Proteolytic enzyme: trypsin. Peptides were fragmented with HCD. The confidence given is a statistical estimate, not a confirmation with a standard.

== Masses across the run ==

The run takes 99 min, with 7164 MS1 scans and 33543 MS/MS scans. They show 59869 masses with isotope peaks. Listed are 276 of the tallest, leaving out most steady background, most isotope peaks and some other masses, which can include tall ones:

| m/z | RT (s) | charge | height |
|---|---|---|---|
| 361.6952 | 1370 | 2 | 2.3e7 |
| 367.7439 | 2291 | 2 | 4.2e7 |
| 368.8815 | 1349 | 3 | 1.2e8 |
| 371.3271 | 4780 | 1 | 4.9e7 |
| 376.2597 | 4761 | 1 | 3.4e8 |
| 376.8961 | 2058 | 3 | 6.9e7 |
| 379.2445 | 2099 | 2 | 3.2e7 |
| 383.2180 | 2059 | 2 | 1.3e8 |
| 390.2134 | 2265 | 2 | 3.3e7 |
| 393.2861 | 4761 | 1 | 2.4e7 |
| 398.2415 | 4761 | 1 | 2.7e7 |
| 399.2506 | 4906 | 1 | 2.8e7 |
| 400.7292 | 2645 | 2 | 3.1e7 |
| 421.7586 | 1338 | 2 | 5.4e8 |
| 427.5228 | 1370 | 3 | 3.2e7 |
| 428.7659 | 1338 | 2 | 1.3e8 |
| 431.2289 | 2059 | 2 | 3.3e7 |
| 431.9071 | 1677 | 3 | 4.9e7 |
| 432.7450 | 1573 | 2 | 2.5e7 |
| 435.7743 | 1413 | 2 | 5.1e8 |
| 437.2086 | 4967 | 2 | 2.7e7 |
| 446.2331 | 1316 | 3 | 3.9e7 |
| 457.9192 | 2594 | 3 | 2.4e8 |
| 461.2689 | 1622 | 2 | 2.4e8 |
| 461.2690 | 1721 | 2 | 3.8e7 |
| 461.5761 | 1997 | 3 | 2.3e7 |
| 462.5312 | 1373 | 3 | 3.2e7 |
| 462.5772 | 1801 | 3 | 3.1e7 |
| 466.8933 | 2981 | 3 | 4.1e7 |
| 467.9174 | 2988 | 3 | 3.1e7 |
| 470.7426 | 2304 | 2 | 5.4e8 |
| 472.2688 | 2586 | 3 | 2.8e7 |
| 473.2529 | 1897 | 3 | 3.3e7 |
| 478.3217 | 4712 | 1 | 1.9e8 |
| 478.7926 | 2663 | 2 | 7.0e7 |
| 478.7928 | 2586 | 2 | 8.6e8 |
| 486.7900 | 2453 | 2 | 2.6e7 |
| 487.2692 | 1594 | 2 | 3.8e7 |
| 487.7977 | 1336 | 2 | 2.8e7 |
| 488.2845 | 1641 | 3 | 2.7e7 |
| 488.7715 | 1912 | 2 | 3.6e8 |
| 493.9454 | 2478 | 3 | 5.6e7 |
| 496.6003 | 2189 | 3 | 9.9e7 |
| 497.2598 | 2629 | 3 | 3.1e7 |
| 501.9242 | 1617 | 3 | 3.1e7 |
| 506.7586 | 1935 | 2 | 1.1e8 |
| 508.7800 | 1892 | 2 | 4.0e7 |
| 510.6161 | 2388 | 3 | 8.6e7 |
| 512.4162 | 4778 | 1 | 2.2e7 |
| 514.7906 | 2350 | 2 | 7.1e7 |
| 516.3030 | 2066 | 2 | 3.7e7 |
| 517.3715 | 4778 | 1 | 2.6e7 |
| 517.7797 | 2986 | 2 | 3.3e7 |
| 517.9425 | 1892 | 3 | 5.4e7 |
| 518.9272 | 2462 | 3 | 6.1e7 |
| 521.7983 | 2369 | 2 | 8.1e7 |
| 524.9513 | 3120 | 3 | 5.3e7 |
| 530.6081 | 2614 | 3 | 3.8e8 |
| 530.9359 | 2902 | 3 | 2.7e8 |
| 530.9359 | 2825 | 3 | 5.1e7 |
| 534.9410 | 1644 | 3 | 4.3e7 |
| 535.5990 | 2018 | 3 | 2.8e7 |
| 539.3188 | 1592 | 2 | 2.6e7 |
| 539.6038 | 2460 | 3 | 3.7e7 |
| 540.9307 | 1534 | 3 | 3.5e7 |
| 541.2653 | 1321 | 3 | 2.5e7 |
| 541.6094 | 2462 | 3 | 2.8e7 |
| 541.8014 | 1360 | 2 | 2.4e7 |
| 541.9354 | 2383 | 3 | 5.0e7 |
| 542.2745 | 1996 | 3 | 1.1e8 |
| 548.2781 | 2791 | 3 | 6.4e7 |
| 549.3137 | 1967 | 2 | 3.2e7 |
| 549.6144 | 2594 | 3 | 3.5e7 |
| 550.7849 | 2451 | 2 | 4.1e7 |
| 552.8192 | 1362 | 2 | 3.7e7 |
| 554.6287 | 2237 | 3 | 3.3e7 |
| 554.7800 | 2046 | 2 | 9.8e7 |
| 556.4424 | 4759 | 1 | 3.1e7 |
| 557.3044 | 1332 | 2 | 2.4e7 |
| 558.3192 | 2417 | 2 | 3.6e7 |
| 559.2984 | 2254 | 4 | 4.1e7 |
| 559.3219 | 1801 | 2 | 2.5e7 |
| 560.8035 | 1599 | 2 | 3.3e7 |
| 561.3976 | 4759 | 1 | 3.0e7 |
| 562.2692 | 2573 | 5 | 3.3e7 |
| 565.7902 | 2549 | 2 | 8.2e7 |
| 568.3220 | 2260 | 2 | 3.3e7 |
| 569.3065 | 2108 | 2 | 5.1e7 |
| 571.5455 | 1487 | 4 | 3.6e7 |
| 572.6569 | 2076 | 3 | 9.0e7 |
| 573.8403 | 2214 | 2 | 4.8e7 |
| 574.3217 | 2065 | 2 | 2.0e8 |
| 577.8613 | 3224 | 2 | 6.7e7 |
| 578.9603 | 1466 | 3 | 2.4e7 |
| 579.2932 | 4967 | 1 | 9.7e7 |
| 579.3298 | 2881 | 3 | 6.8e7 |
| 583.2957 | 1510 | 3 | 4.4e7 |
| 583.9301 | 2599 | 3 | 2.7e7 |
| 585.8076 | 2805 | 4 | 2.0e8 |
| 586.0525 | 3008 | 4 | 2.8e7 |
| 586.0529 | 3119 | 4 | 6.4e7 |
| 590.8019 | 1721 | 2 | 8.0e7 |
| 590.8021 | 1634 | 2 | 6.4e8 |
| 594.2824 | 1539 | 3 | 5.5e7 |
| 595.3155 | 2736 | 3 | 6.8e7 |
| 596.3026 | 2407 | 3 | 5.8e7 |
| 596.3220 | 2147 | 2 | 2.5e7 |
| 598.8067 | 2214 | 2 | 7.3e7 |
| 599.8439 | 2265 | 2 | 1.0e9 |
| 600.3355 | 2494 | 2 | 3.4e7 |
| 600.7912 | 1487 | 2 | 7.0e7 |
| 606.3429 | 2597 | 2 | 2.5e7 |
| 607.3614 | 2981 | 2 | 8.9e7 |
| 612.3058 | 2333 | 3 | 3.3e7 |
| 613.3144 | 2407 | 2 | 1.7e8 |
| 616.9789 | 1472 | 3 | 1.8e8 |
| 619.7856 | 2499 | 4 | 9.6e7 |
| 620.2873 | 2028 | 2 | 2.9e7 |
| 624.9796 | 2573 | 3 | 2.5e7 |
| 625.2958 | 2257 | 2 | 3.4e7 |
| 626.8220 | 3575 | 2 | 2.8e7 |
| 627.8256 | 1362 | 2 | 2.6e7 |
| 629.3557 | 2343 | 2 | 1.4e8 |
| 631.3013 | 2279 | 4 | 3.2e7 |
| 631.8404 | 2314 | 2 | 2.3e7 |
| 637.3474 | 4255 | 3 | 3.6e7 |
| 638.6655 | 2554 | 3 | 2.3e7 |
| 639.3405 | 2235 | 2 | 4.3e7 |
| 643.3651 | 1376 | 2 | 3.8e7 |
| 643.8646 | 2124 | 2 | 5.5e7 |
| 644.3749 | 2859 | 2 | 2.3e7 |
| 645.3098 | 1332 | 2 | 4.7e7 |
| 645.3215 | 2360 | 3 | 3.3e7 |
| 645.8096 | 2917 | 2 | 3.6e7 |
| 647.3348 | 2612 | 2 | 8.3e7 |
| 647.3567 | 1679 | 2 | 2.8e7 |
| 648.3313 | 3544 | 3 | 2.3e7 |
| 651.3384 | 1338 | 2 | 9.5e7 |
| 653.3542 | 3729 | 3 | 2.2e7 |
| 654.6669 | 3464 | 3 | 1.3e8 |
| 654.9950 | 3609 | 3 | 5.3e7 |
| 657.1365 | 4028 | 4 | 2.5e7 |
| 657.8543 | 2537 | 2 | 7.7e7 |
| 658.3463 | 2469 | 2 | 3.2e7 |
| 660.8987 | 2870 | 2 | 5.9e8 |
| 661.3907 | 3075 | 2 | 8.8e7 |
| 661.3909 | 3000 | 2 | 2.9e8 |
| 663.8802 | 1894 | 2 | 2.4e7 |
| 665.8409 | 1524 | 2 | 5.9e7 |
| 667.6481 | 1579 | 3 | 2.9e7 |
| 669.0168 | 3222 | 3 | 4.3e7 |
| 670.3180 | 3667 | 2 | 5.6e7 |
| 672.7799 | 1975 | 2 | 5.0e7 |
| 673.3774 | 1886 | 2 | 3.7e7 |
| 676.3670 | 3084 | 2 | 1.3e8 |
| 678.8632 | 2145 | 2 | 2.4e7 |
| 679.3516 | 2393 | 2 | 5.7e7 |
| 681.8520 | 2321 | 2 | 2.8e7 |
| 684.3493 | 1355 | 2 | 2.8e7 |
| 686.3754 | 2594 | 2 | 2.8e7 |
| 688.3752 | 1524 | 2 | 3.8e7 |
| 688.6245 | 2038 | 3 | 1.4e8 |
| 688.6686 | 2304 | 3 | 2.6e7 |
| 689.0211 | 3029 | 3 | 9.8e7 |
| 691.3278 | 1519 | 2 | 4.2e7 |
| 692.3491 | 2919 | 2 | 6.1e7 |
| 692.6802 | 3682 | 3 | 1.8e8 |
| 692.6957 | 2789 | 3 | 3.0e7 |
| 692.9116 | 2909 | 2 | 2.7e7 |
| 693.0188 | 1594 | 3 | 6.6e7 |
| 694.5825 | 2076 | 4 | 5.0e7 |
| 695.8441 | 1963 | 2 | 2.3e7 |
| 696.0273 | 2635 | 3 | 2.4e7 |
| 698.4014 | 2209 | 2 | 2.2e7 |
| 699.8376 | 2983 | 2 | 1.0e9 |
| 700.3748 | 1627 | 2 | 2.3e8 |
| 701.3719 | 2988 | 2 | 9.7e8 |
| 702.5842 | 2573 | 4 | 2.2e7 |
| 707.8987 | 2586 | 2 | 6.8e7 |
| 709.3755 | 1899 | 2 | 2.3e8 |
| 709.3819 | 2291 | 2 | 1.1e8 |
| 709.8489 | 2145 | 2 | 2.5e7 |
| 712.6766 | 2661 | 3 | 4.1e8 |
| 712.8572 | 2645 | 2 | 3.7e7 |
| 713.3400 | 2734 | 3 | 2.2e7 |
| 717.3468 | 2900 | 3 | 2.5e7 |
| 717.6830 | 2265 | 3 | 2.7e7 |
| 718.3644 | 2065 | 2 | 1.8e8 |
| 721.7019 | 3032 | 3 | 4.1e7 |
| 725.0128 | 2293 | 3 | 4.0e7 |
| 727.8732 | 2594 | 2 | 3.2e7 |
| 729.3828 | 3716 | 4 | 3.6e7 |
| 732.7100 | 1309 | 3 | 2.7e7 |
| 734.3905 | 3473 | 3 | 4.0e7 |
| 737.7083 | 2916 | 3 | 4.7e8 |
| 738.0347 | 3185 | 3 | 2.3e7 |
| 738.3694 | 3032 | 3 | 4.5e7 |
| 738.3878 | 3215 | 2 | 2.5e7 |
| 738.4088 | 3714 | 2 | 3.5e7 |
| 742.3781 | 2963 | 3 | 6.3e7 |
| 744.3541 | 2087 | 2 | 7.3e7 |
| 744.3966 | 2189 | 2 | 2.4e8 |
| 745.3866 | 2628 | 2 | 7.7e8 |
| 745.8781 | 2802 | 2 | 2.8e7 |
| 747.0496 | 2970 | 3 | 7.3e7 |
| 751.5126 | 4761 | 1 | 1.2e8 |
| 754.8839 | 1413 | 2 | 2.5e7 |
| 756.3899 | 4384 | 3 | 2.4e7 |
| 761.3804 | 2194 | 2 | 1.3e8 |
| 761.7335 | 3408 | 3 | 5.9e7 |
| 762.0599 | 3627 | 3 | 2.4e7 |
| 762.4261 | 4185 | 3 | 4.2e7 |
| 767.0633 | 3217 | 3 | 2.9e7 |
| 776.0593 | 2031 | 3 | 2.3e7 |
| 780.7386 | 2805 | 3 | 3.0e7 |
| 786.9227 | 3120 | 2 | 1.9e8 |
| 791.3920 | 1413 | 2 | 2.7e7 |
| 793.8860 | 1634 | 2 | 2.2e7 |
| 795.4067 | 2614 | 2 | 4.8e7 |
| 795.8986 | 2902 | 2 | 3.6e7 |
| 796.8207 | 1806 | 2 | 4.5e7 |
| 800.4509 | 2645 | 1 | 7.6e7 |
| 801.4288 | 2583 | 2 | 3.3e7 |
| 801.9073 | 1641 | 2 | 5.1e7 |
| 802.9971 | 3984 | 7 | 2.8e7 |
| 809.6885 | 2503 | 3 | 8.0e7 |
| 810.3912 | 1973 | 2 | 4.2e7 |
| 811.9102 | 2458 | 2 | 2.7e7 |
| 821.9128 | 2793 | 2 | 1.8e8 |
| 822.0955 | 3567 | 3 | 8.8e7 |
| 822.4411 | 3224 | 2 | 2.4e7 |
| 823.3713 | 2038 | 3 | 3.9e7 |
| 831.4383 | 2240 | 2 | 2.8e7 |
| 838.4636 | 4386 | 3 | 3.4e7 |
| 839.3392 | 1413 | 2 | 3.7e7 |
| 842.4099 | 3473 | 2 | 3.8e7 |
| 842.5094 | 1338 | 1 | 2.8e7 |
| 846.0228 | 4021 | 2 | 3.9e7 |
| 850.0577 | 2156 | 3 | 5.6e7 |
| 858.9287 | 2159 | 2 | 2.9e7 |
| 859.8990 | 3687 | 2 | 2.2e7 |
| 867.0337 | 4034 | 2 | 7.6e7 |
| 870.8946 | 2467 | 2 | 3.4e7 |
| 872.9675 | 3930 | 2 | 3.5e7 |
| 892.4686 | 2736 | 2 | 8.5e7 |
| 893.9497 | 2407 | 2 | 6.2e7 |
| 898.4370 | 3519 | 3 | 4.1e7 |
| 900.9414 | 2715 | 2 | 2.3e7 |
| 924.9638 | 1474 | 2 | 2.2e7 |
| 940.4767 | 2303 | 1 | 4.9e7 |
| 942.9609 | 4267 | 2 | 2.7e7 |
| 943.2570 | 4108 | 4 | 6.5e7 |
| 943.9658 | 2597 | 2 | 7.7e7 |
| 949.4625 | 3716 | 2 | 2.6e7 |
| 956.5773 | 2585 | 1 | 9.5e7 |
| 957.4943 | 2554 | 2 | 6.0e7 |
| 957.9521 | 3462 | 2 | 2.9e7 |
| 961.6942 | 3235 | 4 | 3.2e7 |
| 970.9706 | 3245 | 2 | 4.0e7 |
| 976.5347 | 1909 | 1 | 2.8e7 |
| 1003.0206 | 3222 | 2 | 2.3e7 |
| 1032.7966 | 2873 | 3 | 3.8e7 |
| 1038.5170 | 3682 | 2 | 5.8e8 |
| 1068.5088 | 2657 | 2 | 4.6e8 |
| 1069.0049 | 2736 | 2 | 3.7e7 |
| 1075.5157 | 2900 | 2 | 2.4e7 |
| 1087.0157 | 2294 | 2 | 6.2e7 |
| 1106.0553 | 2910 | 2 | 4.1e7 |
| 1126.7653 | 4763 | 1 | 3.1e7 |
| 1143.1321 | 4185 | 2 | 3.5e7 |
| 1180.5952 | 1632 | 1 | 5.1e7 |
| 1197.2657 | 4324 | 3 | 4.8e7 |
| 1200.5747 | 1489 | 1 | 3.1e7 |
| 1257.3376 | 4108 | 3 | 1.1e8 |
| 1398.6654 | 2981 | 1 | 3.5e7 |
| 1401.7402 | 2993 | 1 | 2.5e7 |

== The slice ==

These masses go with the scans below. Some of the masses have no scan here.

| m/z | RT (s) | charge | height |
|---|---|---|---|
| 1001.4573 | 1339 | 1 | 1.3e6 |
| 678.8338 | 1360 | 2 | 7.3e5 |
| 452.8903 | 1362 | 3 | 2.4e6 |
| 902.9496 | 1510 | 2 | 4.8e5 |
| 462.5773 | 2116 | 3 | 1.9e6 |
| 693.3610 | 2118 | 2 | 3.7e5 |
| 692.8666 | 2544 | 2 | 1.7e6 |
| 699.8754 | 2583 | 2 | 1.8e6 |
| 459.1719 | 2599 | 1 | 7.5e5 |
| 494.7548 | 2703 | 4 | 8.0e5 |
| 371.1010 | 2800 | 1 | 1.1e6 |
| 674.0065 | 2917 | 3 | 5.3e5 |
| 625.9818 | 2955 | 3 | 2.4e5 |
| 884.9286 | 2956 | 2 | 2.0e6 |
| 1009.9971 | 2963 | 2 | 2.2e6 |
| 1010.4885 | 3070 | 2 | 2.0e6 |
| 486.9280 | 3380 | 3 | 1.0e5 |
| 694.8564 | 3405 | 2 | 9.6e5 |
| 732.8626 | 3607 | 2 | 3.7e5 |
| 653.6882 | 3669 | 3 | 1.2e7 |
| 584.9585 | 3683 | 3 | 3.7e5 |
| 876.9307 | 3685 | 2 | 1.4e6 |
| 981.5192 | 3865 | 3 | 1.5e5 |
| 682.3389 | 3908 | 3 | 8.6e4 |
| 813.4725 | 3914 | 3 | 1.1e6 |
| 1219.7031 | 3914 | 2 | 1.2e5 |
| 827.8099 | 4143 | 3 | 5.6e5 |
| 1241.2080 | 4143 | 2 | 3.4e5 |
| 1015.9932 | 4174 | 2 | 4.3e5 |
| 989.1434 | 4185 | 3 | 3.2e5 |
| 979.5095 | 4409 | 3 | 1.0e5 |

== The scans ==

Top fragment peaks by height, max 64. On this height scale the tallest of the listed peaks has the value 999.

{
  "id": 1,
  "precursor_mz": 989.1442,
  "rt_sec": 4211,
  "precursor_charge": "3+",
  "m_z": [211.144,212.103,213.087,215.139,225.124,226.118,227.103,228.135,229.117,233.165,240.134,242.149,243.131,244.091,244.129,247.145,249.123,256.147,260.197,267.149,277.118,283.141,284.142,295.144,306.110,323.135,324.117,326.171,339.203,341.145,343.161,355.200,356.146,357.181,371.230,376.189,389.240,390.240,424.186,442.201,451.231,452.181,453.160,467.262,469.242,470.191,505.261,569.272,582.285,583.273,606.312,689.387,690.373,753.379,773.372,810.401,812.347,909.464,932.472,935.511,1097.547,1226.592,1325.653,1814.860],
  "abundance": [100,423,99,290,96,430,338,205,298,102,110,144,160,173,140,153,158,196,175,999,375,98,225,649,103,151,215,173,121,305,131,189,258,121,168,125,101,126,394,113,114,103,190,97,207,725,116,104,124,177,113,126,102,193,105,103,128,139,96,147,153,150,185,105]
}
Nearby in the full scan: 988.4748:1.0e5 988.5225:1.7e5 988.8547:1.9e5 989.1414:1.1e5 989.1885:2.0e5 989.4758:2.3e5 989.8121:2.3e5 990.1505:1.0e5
Peak labels:
- b2, 212.10
- VGA internal, 228.14
- GAD internal, 244.09
- y2-H2O, 244.13
- y5-NH3(2+), 295.14
- b3-H2O, 323.14
- b3-NH3, 324.12
- b3, 341.15
- GEVG internal, 343.16
- PEE internal, 356.15
- y3, 390.24
- b4-H2O, 452.18
- b4-NH3, 453.16
- b4, 470.19
- y4, 505.26
- PWGEV internal, 569.27
- b5, 583.27
- y5, 606.31
- y6, 753.38
- y8, 909.46
- y10, 1097.55
- y11, 1226.59
- y12, 1325.65
- y17, 1814.86
Call: NPEEIPWGEVGADFVVESTGVFTDKDK
Probability: 99%

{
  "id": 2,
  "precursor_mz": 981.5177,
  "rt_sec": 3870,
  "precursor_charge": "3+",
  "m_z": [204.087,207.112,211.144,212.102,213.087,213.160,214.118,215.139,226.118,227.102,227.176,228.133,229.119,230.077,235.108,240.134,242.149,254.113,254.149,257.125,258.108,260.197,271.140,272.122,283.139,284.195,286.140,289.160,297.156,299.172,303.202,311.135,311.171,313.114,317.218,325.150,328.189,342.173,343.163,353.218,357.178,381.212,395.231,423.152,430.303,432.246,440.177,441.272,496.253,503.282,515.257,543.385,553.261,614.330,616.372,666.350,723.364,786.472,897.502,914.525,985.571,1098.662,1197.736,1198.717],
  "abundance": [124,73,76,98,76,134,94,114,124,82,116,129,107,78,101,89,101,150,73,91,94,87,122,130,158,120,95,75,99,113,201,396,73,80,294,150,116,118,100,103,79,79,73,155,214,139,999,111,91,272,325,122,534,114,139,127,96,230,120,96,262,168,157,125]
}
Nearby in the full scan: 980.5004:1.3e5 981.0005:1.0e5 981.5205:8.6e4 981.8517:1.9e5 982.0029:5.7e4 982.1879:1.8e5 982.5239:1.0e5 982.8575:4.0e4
Peak labels:
- AAA internal, 214.12
- GDG internal, 230.08
- LAG internal, 242.15
- b3-NH3, 254.11
- AQG internal, 257.13
- AEG internal, 258.11
- b3, 271.14
- VLA internal, 284.20
- EGV internal, 286.14
- QGL internal, 299.17
- y3, 303.20
- b4-NH3, 325.15
- b4, 342.17
- NDL internal, 343.16
- DLAG internal, 357.18
- y4, 432.25
- b5-NH3, 496.25
- y5, 503.28
- b6, 614.33
- y6, 616.37
- y8, 786.47
- y9-NH3, 897.50
- y9, 914.53
- y10, 985.57
- y11, 1098.66
- y12, 1197.74
Call: QAAAK(carb)TNDLAGDGTTTSVVLAQGLIAEGVK
Probability: 40%

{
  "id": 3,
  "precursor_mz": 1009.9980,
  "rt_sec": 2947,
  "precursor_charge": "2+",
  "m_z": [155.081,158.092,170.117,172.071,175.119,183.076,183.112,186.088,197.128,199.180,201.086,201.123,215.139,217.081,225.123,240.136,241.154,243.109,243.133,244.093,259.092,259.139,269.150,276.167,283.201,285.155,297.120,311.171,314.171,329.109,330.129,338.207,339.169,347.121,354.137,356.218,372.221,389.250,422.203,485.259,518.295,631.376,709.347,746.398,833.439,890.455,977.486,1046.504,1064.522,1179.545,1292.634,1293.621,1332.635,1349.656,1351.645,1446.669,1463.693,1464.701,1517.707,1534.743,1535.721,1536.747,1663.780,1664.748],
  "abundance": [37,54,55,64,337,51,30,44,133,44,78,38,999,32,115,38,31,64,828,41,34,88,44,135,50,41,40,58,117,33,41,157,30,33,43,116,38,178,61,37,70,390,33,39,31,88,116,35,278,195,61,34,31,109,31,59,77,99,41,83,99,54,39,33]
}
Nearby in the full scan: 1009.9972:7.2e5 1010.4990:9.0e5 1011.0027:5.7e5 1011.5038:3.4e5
Peak labels:
- y1-NH3, 158.09
- NG internal, 172.07
- y1, 175.12
- EA-H2O internal, 183.08
- AN internal, 186.09
- EA internal, 201.09
- a2, 215.14
- b2-H2O, 225.12
- ANG internal, 243.11
- b2, 243.13
- y2-NH3, 259.14
- y2, 276.17
- NGL internal, 285.16
- LEA internal, 314.17
- b3-H2O, 338.21
- DSSG internal, 347.12
- b3, 356.22
- y3-NH3, 372.22
- y3, 389.25
- b4, 485.26
- y4, 518.30
- y5, 631.38
- b7-H2O, 709.35
- y6, 746.40
- y7, 833.44
- y8, 890.46
- y9, 977.49
- y10-H2O, 1046.50
- y10, 1064.52
- y11, 1179.55
- y12, 1292.63
- y13-NH3, 1332.64
- y13, 1349.66
- y14-NH3, 1446.67
- y14, 1463.69
- y14 13C, 1464.70
- y15-NH3, 1517.71
- y15, 1534.74
- y16, 1663.78
Call: EILEANGLDSSGSDLEITR
Probability: 99%

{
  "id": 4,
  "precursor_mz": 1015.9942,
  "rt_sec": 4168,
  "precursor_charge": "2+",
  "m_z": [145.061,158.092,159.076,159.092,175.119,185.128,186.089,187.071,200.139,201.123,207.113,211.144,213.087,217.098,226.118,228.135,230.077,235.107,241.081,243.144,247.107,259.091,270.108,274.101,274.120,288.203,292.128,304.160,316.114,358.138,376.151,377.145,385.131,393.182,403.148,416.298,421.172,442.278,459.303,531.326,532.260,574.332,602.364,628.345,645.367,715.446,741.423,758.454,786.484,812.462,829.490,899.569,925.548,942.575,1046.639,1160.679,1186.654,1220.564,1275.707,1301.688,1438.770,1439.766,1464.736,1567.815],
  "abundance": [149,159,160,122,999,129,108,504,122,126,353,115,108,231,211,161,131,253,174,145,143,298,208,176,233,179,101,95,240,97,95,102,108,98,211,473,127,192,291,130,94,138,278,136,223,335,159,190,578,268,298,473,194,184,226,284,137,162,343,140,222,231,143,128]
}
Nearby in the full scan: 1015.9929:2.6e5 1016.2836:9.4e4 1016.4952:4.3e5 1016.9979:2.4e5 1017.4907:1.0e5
Peak labels: none made
Call: unassigned

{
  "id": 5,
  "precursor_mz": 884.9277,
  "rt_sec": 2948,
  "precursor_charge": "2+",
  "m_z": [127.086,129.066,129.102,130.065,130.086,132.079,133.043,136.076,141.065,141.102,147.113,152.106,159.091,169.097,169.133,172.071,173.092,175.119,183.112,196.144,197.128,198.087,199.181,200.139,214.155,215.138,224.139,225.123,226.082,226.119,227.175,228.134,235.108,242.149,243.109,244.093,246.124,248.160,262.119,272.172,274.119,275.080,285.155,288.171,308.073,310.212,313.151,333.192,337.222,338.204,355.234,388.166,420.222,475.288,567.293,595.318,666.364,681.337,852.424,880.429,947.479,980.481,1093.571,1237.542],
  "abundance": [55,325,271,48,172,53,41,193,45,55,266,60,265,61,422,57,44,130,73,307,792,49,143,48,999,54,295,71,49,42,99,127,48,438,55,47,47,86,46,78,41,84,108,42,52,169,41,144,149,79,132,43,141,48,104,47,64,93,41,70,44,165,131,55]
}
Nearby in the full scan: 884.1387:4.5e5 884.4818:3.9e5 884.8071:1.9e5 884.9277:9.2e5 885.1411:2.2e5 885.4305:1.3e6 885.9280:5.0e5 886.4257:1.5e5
Peak labels:
- y1-H2O, 129.10
- y1-NH3, 130.09
- immonium C(cam), 133.04
- y1, 147.11
- immonium W, 159.09
- a2, 214.16
- b2-H2O, 224.14
- b2-NH3, 225.12
- b2, 242.15
- y2, 333.19
- b3-H2O, 337.22
- b3-NH3, 338.20
- b3, 355.23
- LNC(cam) internal, 388.17
- y3, 420.22
- y4, 567.29
- y5, 681.34
- y7, 880.43
- y10-CH4SO, 1237.54
Call: QIILNC(cam)M(ox)AQNFSWK
Probability: 99%

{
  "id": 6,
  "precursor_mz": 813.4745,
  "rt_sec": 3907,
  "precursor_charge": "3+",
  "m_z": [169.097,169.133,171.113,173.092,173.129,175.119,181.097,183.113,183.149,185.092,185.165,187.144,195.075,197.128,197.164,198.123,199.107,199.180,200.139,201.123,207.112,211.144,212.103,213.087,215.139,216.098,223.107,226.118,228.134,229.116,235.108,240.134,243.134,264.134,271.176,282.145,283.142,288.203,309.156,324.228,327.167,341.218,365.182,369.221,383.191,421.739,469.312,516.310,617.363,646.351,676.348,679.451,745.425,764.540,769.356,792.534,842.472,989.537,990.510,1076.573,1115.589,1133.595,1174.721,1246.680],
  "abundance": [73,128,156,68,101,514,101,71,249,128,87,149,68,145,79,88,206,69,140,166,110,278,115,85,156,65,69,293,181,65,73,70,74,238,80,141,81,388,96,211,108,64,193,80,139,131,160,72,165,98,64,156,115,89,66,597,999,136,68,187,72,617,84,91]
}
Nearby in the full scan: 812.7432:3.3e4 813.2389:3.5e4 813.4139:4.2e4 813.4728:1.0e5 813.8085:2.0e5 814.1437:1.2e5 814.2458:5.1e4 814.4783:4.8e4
Peak labels:
- IG internal, 171.11
- TV-CO internal, 173.13
- y1, 175.12
- PT-H2O internal, 181.10
- TV-H2O internal, 183.11
- LP-CO internal, 183.15
- TI-CO internal, 187.14
- TI-H2O internal, 197.13
- PQ-CO internal, 198.12
- PT internal, 199.11
- LN-CO internal, 200.14
- TV internal, 201.12
- SF-CO internal, 207.11
- LP internal, 211.14
- TI internal, 215.14
- PQ internal, 226.12
- LN internal, 228.13
- SF internal, 235.11
- EL internal, 243.13
- y2-NH3, 271.18
- y2, 288.20
- PQT-H2O internal, 309.16
- LPI internal, 324.23
- PQT internal, 327.17
- LNL internal, 341.22
- y7(2+), 421.74
- b4, 469.31
- y4, 516.31
- y5, 617.36
- b6, 679.45
- y6, 745.43
- a7, 764.54
- b7, 792.53
- y7, 842.47
- y8, 989.54
- y9, 1076.57
- y10-H2O, 1115.59
- y10, 1133.60
- b11-H2O, 1174.72
- y11, 1246.68
Call: KLNLPILPTTTIGSFPQTVELR
Probability: 99%

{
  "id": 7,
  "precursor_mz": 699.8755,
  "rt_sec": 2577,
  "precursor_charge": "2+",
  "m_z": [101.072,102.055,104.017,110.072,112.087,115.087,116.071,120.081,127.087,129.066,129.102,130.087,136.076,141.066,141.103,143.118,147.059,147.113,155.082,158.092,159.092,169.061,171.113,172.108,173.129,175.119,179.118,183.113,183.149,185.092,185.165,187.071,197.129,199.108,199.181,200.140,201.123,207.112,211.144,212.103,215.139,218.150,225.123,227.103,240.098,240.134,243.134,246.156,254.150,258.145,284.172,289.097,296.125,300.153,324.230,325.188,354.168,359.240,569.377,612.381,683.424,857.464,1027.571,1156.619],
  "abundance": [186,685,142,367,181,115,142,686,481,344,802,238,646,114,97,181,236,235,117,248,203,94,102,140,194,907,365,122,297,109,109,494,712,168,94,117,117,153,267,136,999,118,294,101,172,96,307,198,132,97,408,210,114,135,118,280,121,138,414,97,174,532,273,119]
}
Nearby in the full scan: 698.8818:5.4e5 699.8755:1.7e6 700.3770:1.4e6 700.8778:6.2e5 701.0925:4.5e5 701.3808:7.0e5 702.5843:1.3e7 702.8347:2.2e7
Peak labels:
- a1, 102.06
- immonium R-NH3, 112.09
- y1-NH3, 158.09
- y1, 175.12
- a2, 215.14
- b2-H2O, 225.12
- b2, 243.13
- y2, 246.16
- LEG internal, 300.15
- PII internal, 324.23
- NPI internal, 325.19
- b3-H2O, 354.17
- y3, 359.24
- y5, 569.38
- y6, 683.42
- y7, 857.46
- y9, 1027.57
- y10, 1156.62
Call: ELEGIC(pam)NPIIAR
Probability: 90%

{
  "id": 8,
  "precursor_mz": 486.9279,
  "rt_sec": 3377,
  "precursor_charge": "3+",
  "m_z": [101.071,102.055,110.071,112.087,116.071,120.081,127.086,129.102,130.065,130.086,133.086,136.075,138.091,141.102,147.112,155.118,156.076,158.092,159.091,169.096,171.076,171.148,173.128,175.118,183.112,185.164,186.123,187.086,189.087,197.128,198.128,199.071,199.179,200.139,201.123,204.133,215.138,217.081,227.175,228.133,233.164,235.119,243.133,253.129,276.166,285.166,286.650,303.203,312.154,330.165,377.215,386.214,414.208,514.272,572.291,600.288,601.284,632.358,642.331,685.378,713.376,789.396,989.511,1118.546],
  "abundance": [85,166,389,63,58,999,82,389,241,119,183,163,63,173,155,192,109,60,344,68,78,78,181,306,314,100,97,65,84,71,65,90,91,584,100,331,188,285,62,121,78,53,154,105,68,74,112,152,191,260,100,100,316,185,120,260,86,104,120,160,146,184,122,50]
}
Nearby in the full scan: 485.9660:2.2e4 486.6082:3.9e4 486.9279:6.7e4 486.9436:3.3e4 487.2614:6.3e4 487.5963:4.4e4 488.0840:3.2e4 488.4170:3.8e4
Peak labels:
- immonium Q, 101.07
- immonium E, 102.06
- immonium H, 110.07
- immonium R-NH3, 112.09
- immonium F, 120.08
- y1-NH3, 158.09
- y1, 175.12
- a2, 200.14
- b2, 228.13
- y2, 276.17
- IES-H2O internal, 312.15
- IES internal, 330.17
- y3, 377.22
- y4, 514.27
- y5, 642.33
- y6, 789.40
- y8, 989.51
- y9, 1118.55
Call: NLIESLFQHTTR
Probability: 99%
Another precursor seems to contribute: RQEWLLSELVGK, charge 3, m/z 486.61; its peaks: y1 147.11, y2 204.13, b2 285.17, y3 303.20, b3 414.21, b4 600.29, y6 632.36, b5 713.38

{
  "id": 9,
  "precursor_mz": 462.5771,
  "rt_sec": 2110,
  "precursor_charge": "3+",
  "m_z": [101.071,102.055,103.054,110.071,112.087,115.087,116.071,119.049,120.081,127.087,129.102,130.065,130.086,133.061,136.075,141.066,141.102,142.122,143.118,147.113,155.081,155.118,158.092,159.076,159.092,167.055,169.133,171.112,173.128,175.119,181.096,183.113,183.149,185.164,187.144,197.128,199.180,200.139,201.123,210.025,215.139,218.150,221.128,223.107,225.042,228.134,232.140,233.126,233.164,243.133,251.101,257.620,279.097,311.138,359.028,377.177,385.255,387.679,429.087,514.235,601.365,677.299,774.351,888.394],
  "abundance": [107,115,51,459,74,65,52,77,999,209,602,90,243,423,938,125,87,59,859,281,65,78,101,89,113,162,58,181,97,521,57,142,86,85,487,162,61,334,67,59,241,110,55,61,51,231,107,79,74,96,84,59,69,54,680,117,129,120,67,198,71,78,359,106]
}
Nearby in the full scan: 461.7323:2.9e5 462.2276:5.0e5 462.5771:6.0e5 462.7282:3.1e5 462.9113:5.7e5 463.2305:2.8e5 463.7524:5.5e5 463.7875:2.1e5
Peak labels:
- immonium H, 110.07
- immonium R-NH3, 112.09
- immonium Y, 136.08
- a2, 143.12
- y1-NH3, 158.09
- b2, 171.11
- y1, 175.12
- y4(2+), 257.62
- y3, 377.18
- y6(2+), 387.68
- y4, 514.24
- y5, 677.30
- y6, 774.35
- y7, 888.39
Call: GLLTLNPYHSDR
Probability: 99%

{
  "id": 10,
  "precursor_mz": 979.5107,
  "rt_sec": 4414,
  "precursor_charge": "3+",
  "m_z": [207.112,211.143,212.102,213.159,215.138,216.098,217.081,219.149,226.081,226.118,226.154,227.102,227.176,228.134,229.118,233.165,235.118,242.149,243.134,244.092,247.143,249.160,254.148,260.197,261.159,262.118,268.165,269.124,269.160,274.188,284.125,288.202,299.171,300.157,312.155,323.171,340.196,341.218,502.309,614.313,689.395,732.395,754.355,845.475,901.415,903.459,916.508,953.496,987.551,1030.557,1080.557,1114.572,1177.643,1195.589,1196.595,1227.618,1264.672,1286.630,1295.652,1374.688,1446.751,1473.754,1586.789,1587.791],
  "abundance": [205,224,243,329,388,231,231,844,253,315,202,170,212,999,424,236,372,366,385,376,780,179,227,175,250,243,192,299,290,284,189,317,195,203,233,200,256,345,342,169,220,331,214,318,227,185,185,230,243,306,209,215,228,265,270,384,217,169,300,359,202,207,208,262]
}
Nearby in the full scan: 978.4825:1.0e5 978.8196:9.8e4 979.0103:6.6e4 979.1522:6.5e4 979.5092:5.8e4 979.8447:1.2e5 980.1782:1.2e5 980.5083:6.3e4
Peak labels:
- a2, 219.15
- b2, 247.14
- y2, 274.19
- VQA internal, 299.17
- y4, 502.31
- b10(2+), 614.31
- y6, 732.40
- PHYLEN internal, 754.36
- y7, 845.48
- y16-H2O(2+), 903.46
- y8, 916.51
- y9, 1030.56
- y10, 1177.64
- b10, 1227.62
- y11, 1264.67
- b11, 1374.69
- y13-NH3, 1446.75
- b12, 1473.75
Call: VFVQPHYLENFVQASFNALTEGK(carb)VR
Probability: 90%

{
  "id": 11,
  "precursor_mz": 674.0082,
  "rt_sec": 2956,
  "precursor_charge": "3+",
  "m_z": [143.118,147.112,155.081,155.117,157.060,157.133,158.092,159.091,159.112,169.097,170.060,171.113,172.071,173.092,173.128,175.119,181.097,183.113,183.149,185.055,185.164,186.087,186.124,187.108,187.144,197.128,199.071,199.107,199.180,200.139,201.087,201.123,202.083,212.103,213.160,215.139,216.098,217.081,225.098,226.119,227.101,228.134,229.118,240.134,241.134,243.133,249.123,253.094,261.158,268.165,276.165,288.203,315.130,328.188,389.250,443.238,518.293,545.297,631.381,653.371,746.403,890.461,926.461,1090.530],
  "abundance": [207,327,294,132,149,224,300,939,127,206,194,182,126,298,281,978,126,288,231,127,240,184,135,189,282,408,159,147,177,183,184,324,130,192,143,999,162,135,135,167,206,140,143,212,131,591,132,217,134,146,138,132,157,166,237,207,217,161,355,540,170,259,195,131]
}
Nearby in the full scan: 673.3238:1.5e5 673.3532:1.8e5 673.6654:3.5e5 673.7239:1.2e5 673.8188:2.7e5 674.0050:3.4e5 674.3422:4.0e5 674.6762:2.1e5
Peak labels:
- y1-NH3, 158.09
- y1, 175.12
- y3-H2O(2+), 186.12
- a2, 215.14
- b2, 243.13
- y2, 276.17
- EAN internal, 315.13
- y3, 389.25
- y4, 518.29
- y5, 631.38
- y6, 746.40
- y8, 890.46
Call: EILEANGLDSSGSDLEITR at M+1
Probability: 75%
Other possibilities: EILEAN(deam)GLDSSGSDLEITR, probability 15%

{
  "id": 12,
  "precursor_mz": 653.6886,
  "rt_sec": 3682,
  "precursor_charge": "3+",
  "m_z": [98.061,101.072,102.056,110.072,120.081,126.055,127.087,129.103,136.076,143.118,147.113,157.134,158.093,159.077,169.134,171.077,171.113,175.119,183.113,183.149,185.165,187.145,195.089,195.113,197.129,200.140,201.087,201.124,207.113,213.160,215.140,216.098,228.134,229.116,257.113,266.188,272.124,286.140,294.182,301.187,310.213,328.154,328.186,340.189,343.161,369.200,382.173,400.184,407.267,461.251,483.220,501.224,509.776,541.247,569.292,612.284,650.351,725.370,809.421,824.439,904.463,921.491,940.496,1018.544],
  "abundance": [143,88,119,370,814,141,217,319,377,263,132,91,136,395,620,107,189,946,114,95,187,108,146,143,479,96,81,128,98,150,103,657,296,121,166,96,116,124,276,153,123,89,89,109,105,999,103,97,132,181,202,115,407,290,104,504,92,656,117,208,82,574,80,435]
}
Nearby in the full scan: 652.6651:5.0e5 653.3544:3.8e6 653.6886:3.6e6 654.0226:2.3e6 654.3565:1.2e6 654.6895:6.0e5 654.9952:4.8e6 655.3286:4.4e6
Peak labels:
- immonium H, 110.07
- y1-NH3, 158.09
- b2, 159.08
- y1, 175.12
- b3, 216.10
- GGL internal, 228.13
- GDV internal, 272.12
- LGD internal, 286.14
- DVL internal, 328.19
- GLGD internal, 343.16
- y3, 369.20
- b6-H2O, 483.22
- b10-H2O, 809.42
Call: TGGLGDVLGGLPPALSANGHR
Probability: 90%

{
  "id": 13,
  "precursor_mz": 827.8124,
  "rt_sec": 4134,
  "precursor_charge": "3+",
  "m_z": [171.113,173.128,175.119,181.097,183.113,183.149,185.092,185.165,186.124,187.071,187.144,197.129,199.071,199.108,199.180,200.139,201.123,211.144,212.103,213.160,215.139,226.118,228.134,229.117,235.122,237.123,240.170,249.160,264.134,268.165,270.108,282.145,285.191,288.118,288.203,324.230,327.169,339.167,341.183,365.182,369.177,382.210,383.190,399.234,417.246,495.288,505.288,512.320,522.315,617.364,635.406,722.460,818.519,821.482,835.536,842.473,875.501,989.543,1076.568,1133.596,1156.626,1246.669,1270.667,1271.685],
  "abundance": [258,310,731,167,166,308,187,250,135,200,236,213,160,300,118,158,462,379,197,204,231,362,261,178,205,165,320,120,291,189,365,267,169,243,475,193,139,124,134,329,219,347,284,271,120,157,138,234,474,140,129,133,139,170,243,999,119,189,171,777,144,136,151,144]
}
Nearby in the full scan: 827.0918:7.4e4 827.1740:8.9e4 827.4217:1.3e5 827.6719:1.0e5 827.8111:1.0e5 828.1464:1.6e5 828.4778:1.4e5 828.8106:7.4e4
Compared with scan 6, the neutral mass is about 43.01 Da heavier. The peaks in common include scan 6's y1, y2, y5, y7, y8, y9, y10 and y11. Moved by the same mass: that scan's b4 to 512.32, b6 to 722.46, b7 to 835.54.
Peak labels:
- y1, 175.12
- b2-NH3, 268.17
- b2, 285.19
- y2, 288.20
- LPI internal, 324.23
- PQT internal, 327.17
- b3-NH3, 382.21
- b3, 399.23
- y3, 417.25
- b4-NH3, 495.29
- b4, 512.32
- y5, 617.36
- b6, 722.46
- b7-NH3, 818.52
- b7, 835.54
- y7, 842.47
- y8, 989.54
- y9, 1076.57
- y10, 1133.60
- y11, 1246.67
Call: K(carb)LNLPILPTTTIGSFPQTVELR
Probability: 85%

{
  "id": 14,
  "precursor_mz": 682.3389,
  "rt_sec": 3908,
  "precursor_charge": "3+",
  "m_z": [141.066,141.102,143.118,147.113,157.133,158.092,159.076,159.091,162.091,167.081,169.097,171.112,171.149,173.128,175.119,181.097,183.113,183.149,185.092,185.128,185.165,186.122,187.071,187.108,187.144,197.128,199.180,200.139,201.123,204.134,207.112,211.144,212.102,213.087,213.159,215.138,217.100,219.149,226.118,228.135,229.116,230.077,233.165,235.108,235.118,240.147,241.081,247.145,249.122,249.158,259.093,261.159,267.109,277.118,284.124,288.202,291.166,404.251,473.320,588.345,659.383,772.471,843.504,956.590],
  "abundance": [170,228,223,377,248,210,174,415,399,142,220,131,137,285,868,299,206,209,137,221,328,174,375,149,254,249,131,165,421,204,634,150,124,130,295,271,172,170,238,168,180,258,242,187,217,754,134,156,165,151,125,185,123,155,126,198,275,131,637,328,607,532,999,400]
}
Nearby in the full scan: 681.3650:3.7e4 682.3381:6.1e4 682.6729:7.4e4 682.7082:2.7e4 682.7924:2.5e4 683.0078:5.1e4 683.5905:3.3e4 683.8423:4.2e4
Peak labels:
- y1-NH3, 158.09
- y1, 175.12
- a2, 207.11
- b2-H2O, 217.10
- b2, 235.11
- y2, 288.20
- y3, 473.32
- y4, 588.35
- y5, 659.38
- y6, 772.47
- y7, 843.50
- y8, 956.59
Call: FSGEEYDNFLALADK(cam)LR
Probability: 90%

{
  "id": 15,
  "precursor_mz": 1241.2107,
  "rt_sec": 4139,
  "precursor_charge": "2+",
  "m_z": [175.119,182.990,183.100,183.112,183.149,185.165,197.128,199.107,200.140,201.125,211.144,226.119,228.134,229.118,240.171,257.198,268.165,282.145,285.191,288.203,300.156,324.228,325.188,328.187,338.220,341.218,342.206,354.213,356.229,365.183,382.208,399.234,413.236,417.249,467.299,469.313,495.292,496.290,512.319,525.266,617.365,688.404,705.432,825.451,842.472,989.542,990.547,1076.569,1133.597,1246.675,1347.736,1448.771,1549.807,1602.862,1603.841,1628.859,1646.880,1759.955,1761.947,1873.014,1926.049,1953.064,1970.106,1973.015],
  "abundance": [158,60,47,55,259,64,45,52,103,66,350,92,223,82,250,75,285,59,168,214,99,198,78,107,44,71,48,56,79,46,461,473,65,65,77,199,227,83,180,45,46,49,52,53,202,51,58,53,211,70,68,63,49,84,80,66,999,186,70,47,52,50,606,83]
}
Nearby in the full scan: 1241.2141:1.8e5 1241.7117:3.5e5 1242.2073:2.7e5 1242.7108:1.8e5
The same neutral mass as scan 13, in a different charge state and at about the same time. Recurring here: that scan's y2, y3, y5, y7, y8, y9, y10 and y11.
Peak labels:
- y1, 175.12
- TV-H2O internal, 183.11
- LP-CO internal, 183.15
- PT internal, 199.11
- LN-CO internal, 200.14
- TV internal, 201.13
- LP internal, 211.14
- PQ internal, 226.12
- LN internal, 228.13
- VE internal, 229.12
- a2, 257.20
- b2-NH3, 268.17
- PTT-H2O internal, 282.15
- b2, 285.19
- y2, 288.20
- PTT internal, 300.16
- LPI internal, 324.23
- NLP internal, 325.19
- LNL internal, 341.22
- b3-NH3, 382.21
- b3, 399.23
- LPTT internal, 413.24
- y3, 417.25
- b4-NH3, 495.29
- b4, 512.32
- y5, 617.37
- b6-NH3, 705.43
- y7-NH3, 825.45
- y7, 842.47
- y8, 989.54
- y8 13C, 990.55
- y9, 1076.57
- y10, 1133.60
- y11, 1246.68
- y12, 1347.74
- y13, 1448.77
- y14, 1549.81
- y15-H2O, 1628.86
- y15, 1646.88
- y16, 1759.96
- y18-NH3, 1953.06
- y18, 1970.11
Call: K(carb)LNLPILPTTTIGSFPQTVELR
Probability: 85%

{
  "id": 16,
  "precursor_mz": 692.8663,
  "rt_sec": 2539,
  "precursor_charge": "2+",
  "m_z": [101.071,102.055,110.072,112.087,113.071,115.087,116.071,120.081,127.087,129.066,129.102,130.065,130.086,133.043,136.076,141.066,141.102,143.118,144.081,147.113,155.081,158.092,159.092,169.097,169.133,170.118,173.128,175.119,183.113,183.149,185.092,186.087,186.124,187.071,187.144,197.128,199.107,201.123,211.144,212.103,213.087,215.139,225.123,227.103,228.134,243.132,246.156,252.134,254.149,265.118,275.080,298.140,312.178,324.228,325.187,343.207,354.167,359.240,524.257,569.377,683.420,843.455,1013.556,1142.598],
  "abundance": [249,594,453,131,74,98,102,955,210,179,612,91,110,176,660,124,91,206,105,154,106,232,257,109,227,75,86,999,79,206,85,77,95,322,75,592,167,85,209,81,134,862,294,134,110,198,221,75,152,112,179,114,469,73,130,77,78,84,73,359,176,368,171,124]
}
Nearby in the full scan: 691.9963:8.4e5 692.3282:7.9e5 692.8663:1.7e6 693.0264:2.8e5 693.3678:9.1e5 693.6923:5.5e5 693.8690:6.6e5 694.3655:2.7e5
Relative to scan 7, the neutral mass is about 14.02 Da lighter. Shared peaks include scan 7's b2, y1, y2, y3, y5 and y6. Moved by the same mass: that scan's y7 to 843.46, y9 to 1013.56, y10 to 1142.60.
Peak labels:
- a1, 102.06
- immonium R-NH3, 112.09
- immonium C(cam), 133.04
- y1-NH3, 158.09
- y1, 175.12
- a2, 215.14
- b2-H2O, 225.12
- b2, 243.13
- y2, 246.16
- PII internal, 324.23
- NPI internal, 325.19
- b3-H2O, 354.17
- y3, 359.24
- y5, 569.38
- y6, 683.42
- y7, 843.46
- y9, 1013.56
- y10, 1142.60
Call: ELEGIC(cam)NPIIAR
Probability: 99%

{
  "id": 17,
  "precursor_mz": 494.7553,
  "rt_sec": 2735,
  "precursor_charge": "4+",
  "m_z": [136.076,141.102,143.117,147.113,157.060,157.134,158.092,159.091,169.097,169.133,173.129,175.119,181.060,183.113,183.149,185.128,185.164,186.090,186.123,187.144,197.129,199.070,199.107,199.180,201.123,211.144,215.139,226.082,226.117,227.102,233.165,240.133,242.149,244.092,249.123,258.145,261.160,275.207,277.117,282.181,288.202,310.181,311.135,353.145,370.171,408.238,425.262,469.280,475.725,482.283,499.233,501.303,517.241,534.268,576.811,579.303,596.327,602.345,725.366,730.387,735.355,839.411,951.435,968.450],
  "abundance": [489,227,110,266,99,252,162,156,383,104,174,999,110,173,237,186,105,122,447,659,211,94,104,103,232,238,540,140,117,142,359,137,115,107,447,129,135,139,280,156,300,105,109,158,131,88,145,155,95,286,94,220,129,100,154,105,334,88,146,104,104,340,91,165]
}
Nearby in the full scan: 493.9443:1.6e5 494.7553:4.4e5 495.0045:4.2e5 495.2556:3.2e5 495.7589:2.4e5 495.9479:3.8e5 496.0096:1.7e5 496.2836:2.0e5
Peak labels:
- y1-NH3, 158.09
- y1, 175.12
- y2, 288.20
- b3-NH3, 370.17
- y3-NH3, 408.24
- y3, 425.26
- y8-H2O(2+), 475.73
- y4, 482.28
- b4-NH3, 517.24
- b4, 534.27
- y5-NH3, 579.30
- y5, 596.33
- y6, 725.37
- b6-H2O, 730.39
- y7, 839.41
- y8-NH3, 951.44
- y8, 968.45
Call: (cam)-SNKFLTLFENENGHIR
Probability: 60%
Other possibilities: SNK(cam)FLTLFENENGHIR, probability 10%

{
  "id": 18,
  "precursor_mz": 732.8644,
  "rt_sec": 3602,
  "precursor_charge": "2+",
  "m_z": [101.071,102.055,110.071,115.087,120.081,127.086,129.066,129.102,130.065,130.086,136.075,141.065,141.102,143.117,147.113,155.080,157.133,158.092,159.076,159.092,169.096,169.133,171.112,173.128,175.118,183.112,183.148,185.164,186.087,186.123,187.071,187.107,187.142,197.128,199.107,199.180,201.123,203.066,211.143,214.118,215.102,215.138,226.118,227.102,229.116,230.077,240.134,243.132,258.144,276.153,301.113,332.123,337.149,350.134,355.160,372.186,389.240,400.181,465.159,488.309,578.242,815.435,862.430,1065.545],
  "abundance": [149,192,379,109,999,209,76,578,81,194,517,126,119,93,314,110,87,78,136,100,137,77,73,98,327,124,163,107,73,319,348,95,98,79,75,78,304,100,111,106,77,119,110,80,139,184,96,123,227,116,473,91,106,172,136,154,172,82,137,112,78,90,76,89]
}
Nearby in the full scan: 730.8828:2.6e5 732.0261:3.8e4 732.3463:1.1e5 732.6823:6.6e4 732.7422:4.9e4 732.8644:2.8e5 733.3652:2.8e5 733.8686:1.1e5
Peak labels:
- immonium E, 102.06
- immonium F, 120.08
- y1-H2O, 129.10
- y1-NH3, 130.09
- y1, 147.11
- a2, 159.08
- b2, 187.07
- y2-H2O, 258.14
- y2, 276.15
- b3, 301.11
- DSF-H2O internal, 332.12
- DSF internal, 350.13
- a4, 372.19
- y3, 389.24
- b4, 400.18
- DSFD internal, 465.16
- y4, 488.31
- y9, 1065.55
Call: ADNVLDSFDVLEK
Probability: 99%

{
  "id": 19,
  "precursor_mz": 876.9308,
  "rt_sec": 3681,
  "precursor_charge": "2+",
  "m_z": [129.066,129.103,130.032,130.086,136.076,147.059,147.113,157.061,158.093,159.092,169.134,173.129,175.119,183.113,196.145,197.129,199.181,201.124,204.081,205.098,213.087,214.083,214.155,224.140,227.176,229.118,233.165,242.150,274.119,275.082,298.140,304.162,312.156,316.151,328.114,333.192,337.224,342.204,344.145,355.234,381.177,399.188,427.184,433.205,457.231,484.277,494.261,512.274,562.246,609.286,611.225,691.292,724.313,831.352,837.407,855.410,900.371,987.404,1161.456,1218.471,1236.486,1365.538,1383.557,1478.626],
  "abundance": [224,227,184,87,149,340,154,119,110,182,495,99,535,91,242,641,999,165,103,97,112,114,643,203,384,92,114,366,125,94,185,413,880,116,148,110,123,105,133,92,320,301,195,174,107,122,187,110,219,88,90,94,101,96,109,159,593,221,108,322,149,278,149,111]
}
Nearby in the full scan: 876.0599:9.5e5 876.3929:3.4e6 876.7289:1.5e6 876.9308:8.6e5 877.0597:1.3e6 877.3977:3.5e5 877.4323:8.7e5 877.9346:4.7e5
Relative to scan 5, this peptide measures about 15.99 Da lighter. Shared peaks include that scan's b2, b3, y1 and y2.
Peak labels:
- y1-H2O, 129.10
- y1-NH3, 130.09
- y1, 147.11
- immonium W, 159.09
- a2, 214.16
- b2-H2O, 224.14
- b2, 242.15
- y2, 333.19
- b3-H2O, 337.22
- b3, 355.23
- y11-NH3(2+), 691.29
- b7-H2O, 855.41
Call: QIILNC(cam)MAQNFSWK
Probability: 90%

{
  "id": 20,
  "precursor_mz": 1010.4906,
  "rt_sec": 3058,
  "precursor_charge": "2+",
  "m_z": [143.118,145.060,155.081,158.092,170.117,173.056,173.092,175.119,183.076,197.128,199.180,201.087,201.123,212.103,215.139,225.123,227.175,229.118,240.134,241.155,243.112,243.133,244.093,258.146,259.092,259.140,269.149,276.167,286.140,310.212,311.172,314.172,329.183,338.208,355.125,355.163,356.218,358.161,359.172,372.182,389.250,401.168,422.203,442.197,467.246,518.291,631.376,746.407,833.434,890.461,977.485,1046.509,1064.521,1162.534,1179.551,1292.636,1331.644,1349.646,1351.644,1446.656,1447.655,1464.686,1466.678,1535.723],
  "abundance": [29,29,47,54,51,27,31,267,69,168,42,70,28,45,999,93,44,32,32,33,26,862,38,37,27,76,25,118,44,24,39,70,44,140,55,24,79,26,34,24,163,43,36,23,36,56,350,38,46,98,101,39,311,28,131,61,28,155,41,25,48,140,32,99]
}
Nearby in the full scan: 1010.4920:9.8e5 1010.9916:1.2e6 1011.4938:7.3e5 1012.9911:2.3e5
Compared with scan 3, the neutral mass is about 0.99 Da heavier. The peaks in common include scan 3's y6, y7, y8, y9, y10, y11, y12 and y13. Shifted by that mass: scan 3's y14 to 1464.69, y15 to 1535.72.
Peak labels:
- SG internal, 145.06
- y1-NH3, 158.09
- N(deam)G internal, 173.06
- EA-CO internal, 173.09
- y1, 175.12
- EA-H2O internal, 183.08
- IL-CO internal, 199.18
- EA internal, 201.09
- LD-CO internal, 201.12
- a2, 215.14
- b2-H2O, 225.12
- IL internal, 227.18
- LD internal, 229.12
- b2, 243.13
- AN(deam)G internal, 244.09
- y2-NH3, 259.14
- y2, 276.17
- N(deam)GL internal, 286.14
- LEA internal, 314.17
- b3-H2O, 338.21
- b3, 356.22
- DLE internal, 358.16
- y3, 389.25
- N(deam)GLD internal, 401.17
- b4-H2O, 467.25
- y4, 518.29
- y5, 631.38
- y6, 746.41
- y7, 833.43
- y8, 890.46
- y9, 977.49
- y10-H2O, 1046.51
- y10, 1064.52
- y11-NH3, 1162.53
- y11, 1179.55
- y12, 1292.64
- y13-H2O, 1331.64
- y13, 1349.65
- y14-H2O, 1446.66
- y14-NH3, 1447.66
- y14, 1464.69
- y15, 1535.72
Call: EILEAN(deam)GLDSSGSDLEITR
Probability: 99%

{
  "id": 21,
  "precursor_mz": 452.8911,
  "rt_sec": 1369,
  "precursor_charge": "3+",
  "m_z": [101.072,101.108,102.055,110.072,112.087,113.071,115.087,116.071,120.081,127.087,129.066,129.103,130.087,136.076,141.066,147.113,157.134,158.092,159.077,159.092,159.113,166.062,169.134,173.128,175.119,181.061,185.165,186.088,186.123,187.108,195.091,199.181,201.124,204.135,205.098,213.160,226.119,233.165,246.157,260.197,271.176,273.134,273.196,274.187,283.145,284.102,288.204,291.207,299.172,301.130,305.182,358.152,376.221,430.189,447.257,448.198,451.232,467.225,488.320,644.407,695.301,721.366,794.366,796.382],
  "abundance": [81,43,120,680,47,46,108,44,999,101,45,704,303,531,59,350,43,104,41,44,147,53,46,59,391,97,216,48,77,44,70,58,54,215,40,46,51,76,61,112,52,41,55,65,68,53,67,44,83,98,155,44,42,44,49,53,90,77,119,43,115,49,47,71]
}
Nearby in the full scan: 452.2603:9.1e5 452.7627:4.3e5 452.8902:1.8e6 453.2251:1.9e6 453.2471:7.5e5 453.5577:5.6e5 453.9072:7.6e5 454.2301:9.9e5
Peak labels:
- immonium K, 101.11
- immonium E, 102.06
- immonium H, 110.07
- immonium F, 120.08
- y1-H2O, 129.10
- y1-NH3, 130.09
- immonium Y, 136.08
- TG-H2O internal, 141.07
- y1, 147.11
- TG internal, 159.08
- y2-H2O, 186.12
- y2-NH3, 187.11
- y2, 204.14
- a2, 233.17
- YH-CO internal, 273.13
- YH internal, 301.13
- y3, 305.18
- YHG internal, 358.15
- y4, 376.22
- y5, 447.26
- FYH internal, 448.20
- y9(2+), 467.23
- y8, 796.38
Call: IFYHGYEAATGK
Probability: 99%

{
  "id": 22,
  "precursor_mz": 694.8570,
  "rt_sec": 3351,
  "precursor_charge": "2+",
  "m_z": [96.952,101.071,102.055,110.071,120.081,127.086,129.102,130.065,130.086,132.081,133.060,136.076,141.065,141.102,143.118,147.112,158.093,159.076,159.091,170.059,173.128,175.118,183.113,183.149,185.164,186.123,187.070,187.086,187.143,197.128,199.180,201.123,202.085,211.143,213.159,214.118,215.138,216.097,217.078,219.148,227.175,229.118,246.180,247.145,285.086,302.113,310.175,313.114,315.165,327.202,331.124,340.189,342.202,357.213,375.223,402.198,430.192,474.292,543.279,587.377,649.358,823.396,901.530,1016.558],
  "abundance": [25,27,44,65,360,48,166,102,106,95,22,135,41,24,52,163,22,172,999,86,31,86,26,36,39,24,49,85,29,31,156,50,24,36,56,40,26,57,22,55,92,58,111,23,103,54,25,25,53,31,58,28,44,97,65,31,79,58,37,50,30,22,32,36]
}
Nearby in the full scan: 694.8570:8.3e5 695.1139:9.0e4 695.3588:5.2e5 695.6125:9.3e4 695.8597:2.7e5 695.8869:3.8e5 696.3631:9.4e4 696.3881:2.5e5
Peak labels:
- immonium E, 102.06
- y1-H2O, 129.10
- y1-NH3, 130.09
- y1, 147.11
- a2, 159.08
- immonium W, 159.09
- b2, 187.07
- y2, 246.18
- DTN-H2O internal, 313.11
- TNV internal, 315.17
- NVL internal, 327.20
- DTN internal, 331.12
- LVE internal, 342.20
- y3-H2O, 357.21
- y3, 375.22
- DTNV internal, 430.19
- y4, 474.29
- y5, 587.38
- y8, 901.53
- y9, 1016.56
Call: DAWDTNVLVEVK
Probability: 99%

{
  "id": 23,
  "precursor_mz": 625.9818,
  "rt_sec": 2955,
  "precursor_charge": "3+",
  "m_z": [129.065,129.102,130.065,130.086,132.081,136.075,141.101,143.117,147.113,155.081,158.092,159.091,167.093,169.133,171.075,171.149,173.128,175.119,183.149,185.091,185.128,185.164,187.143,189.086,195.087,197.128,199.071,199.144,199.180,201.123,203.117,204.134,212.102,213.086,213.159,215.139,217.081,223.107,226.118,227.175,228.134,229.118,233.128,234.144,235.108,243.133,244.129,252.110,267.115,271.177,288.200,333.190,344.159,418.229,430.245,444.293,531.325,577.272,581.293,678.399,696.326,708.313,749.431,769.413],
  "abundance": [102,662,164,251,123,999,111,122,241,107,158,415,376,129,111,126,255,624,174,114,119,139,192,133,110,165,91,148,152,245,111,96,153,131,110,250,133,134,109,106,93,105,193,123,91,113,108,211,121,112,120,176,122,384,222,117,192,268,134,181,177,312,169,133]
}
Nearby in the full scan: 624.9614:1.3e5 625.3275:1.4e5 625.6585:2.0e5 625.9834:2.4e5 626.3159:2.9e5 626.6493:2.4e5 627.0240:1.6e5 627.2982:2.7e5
Peak labels:
- y1-H2O, 129.10
- y1-NH3, 130.09
- immonium Y, 136.08
- y1, 147.11
- a1, 167.09
- b1, 195.09
- y2, 234.14
- b2, 252.11
- y4, 418.23
- b5, 577.27
- y5, 581.29
- b6, 708.31
Call: (cam)-HGPVEMPYTLLYPSSK
Probability: 70%
Other possibilities: H(cam)GPVEMPYTLLYPSSK, probability 15%

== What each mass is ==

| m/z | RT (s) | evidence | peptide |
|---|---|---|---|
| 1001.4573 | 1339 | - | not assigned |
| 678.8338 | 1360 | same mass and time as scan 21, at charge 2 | IFYHGYEAATGK |
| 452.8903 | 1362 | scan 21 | IFYHGYEAATGK |
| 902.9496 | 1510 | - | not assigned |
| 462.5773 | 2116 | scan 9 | GLLTLNPYHSDR |
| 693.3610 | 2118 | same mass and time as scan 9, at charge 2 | GLLTLNPYHSDR |
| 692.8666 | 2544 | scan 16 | ELEGIC(cam)NPIIAR |
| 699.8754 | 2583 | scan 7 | ELEGIC(pam)NPIIAR |
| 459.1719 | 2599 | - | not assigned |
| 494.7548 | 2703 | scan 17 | (cam)-SNKFLTLFENENGHIR (uncertain) |
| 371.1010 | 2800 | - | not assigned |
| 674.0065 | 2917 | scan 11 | EILEANGLDSSGSDLEITR at M+1 (uncertain) |
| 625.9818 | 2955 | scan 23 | (cam)-HGPVEMPYTLLYPSSK (site uncertain) |
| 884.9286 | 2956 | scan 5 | QIILNC(cam)M(ox)AQNFSWK |
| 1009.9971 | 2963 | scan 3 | EILEANGLDSSGSDLEITR |
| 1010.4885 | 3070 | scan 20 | EILEAN(deam)GLDSSGSDLEITR |
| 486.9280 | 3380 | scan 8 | NLIESLFQHTTR |
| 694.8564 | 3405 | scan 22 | DAWDTNVLVEVK |
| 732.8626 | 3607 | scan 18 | ADNVLDSFDVLEK |
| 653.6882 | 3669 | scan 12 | TGGLGDVLGGLPPALSANGHR |
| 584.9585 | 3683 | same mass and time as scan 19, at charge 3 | QIILNC(cam)MAQNFSWK |
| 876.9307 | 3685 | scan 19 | QIILNC(cam)MAQNFSWK |
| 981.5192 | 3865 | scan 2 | QAAAK(carb)TNDLAGDGTTTSVVLAQGLIAEGVK (only a guess) |
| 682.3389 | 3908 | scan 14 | FSGEEYDNFLALADK(cam)LR |
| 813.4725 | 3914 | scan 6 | KLNLPILPTTTIGSFPQTVELR |
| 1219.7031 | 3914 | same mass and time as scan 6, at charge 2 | KLNLPILPTTTIGSFPQTVELR |
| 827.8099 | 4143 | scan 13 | K(carb)LNLPILPTTTIGSFPQTVELR |
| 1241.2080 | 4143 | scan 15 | K(carb)LNLPILPTTTIGSFPQTVELR |
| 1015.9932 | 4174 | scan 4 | not assigned |
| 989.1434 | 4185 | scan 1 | NPEEIPWGEVGADFVVESTGVFTDKDK |
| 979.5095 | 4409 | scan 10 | VFVQPHYLENFVQASFNALTEGK(carb)VR |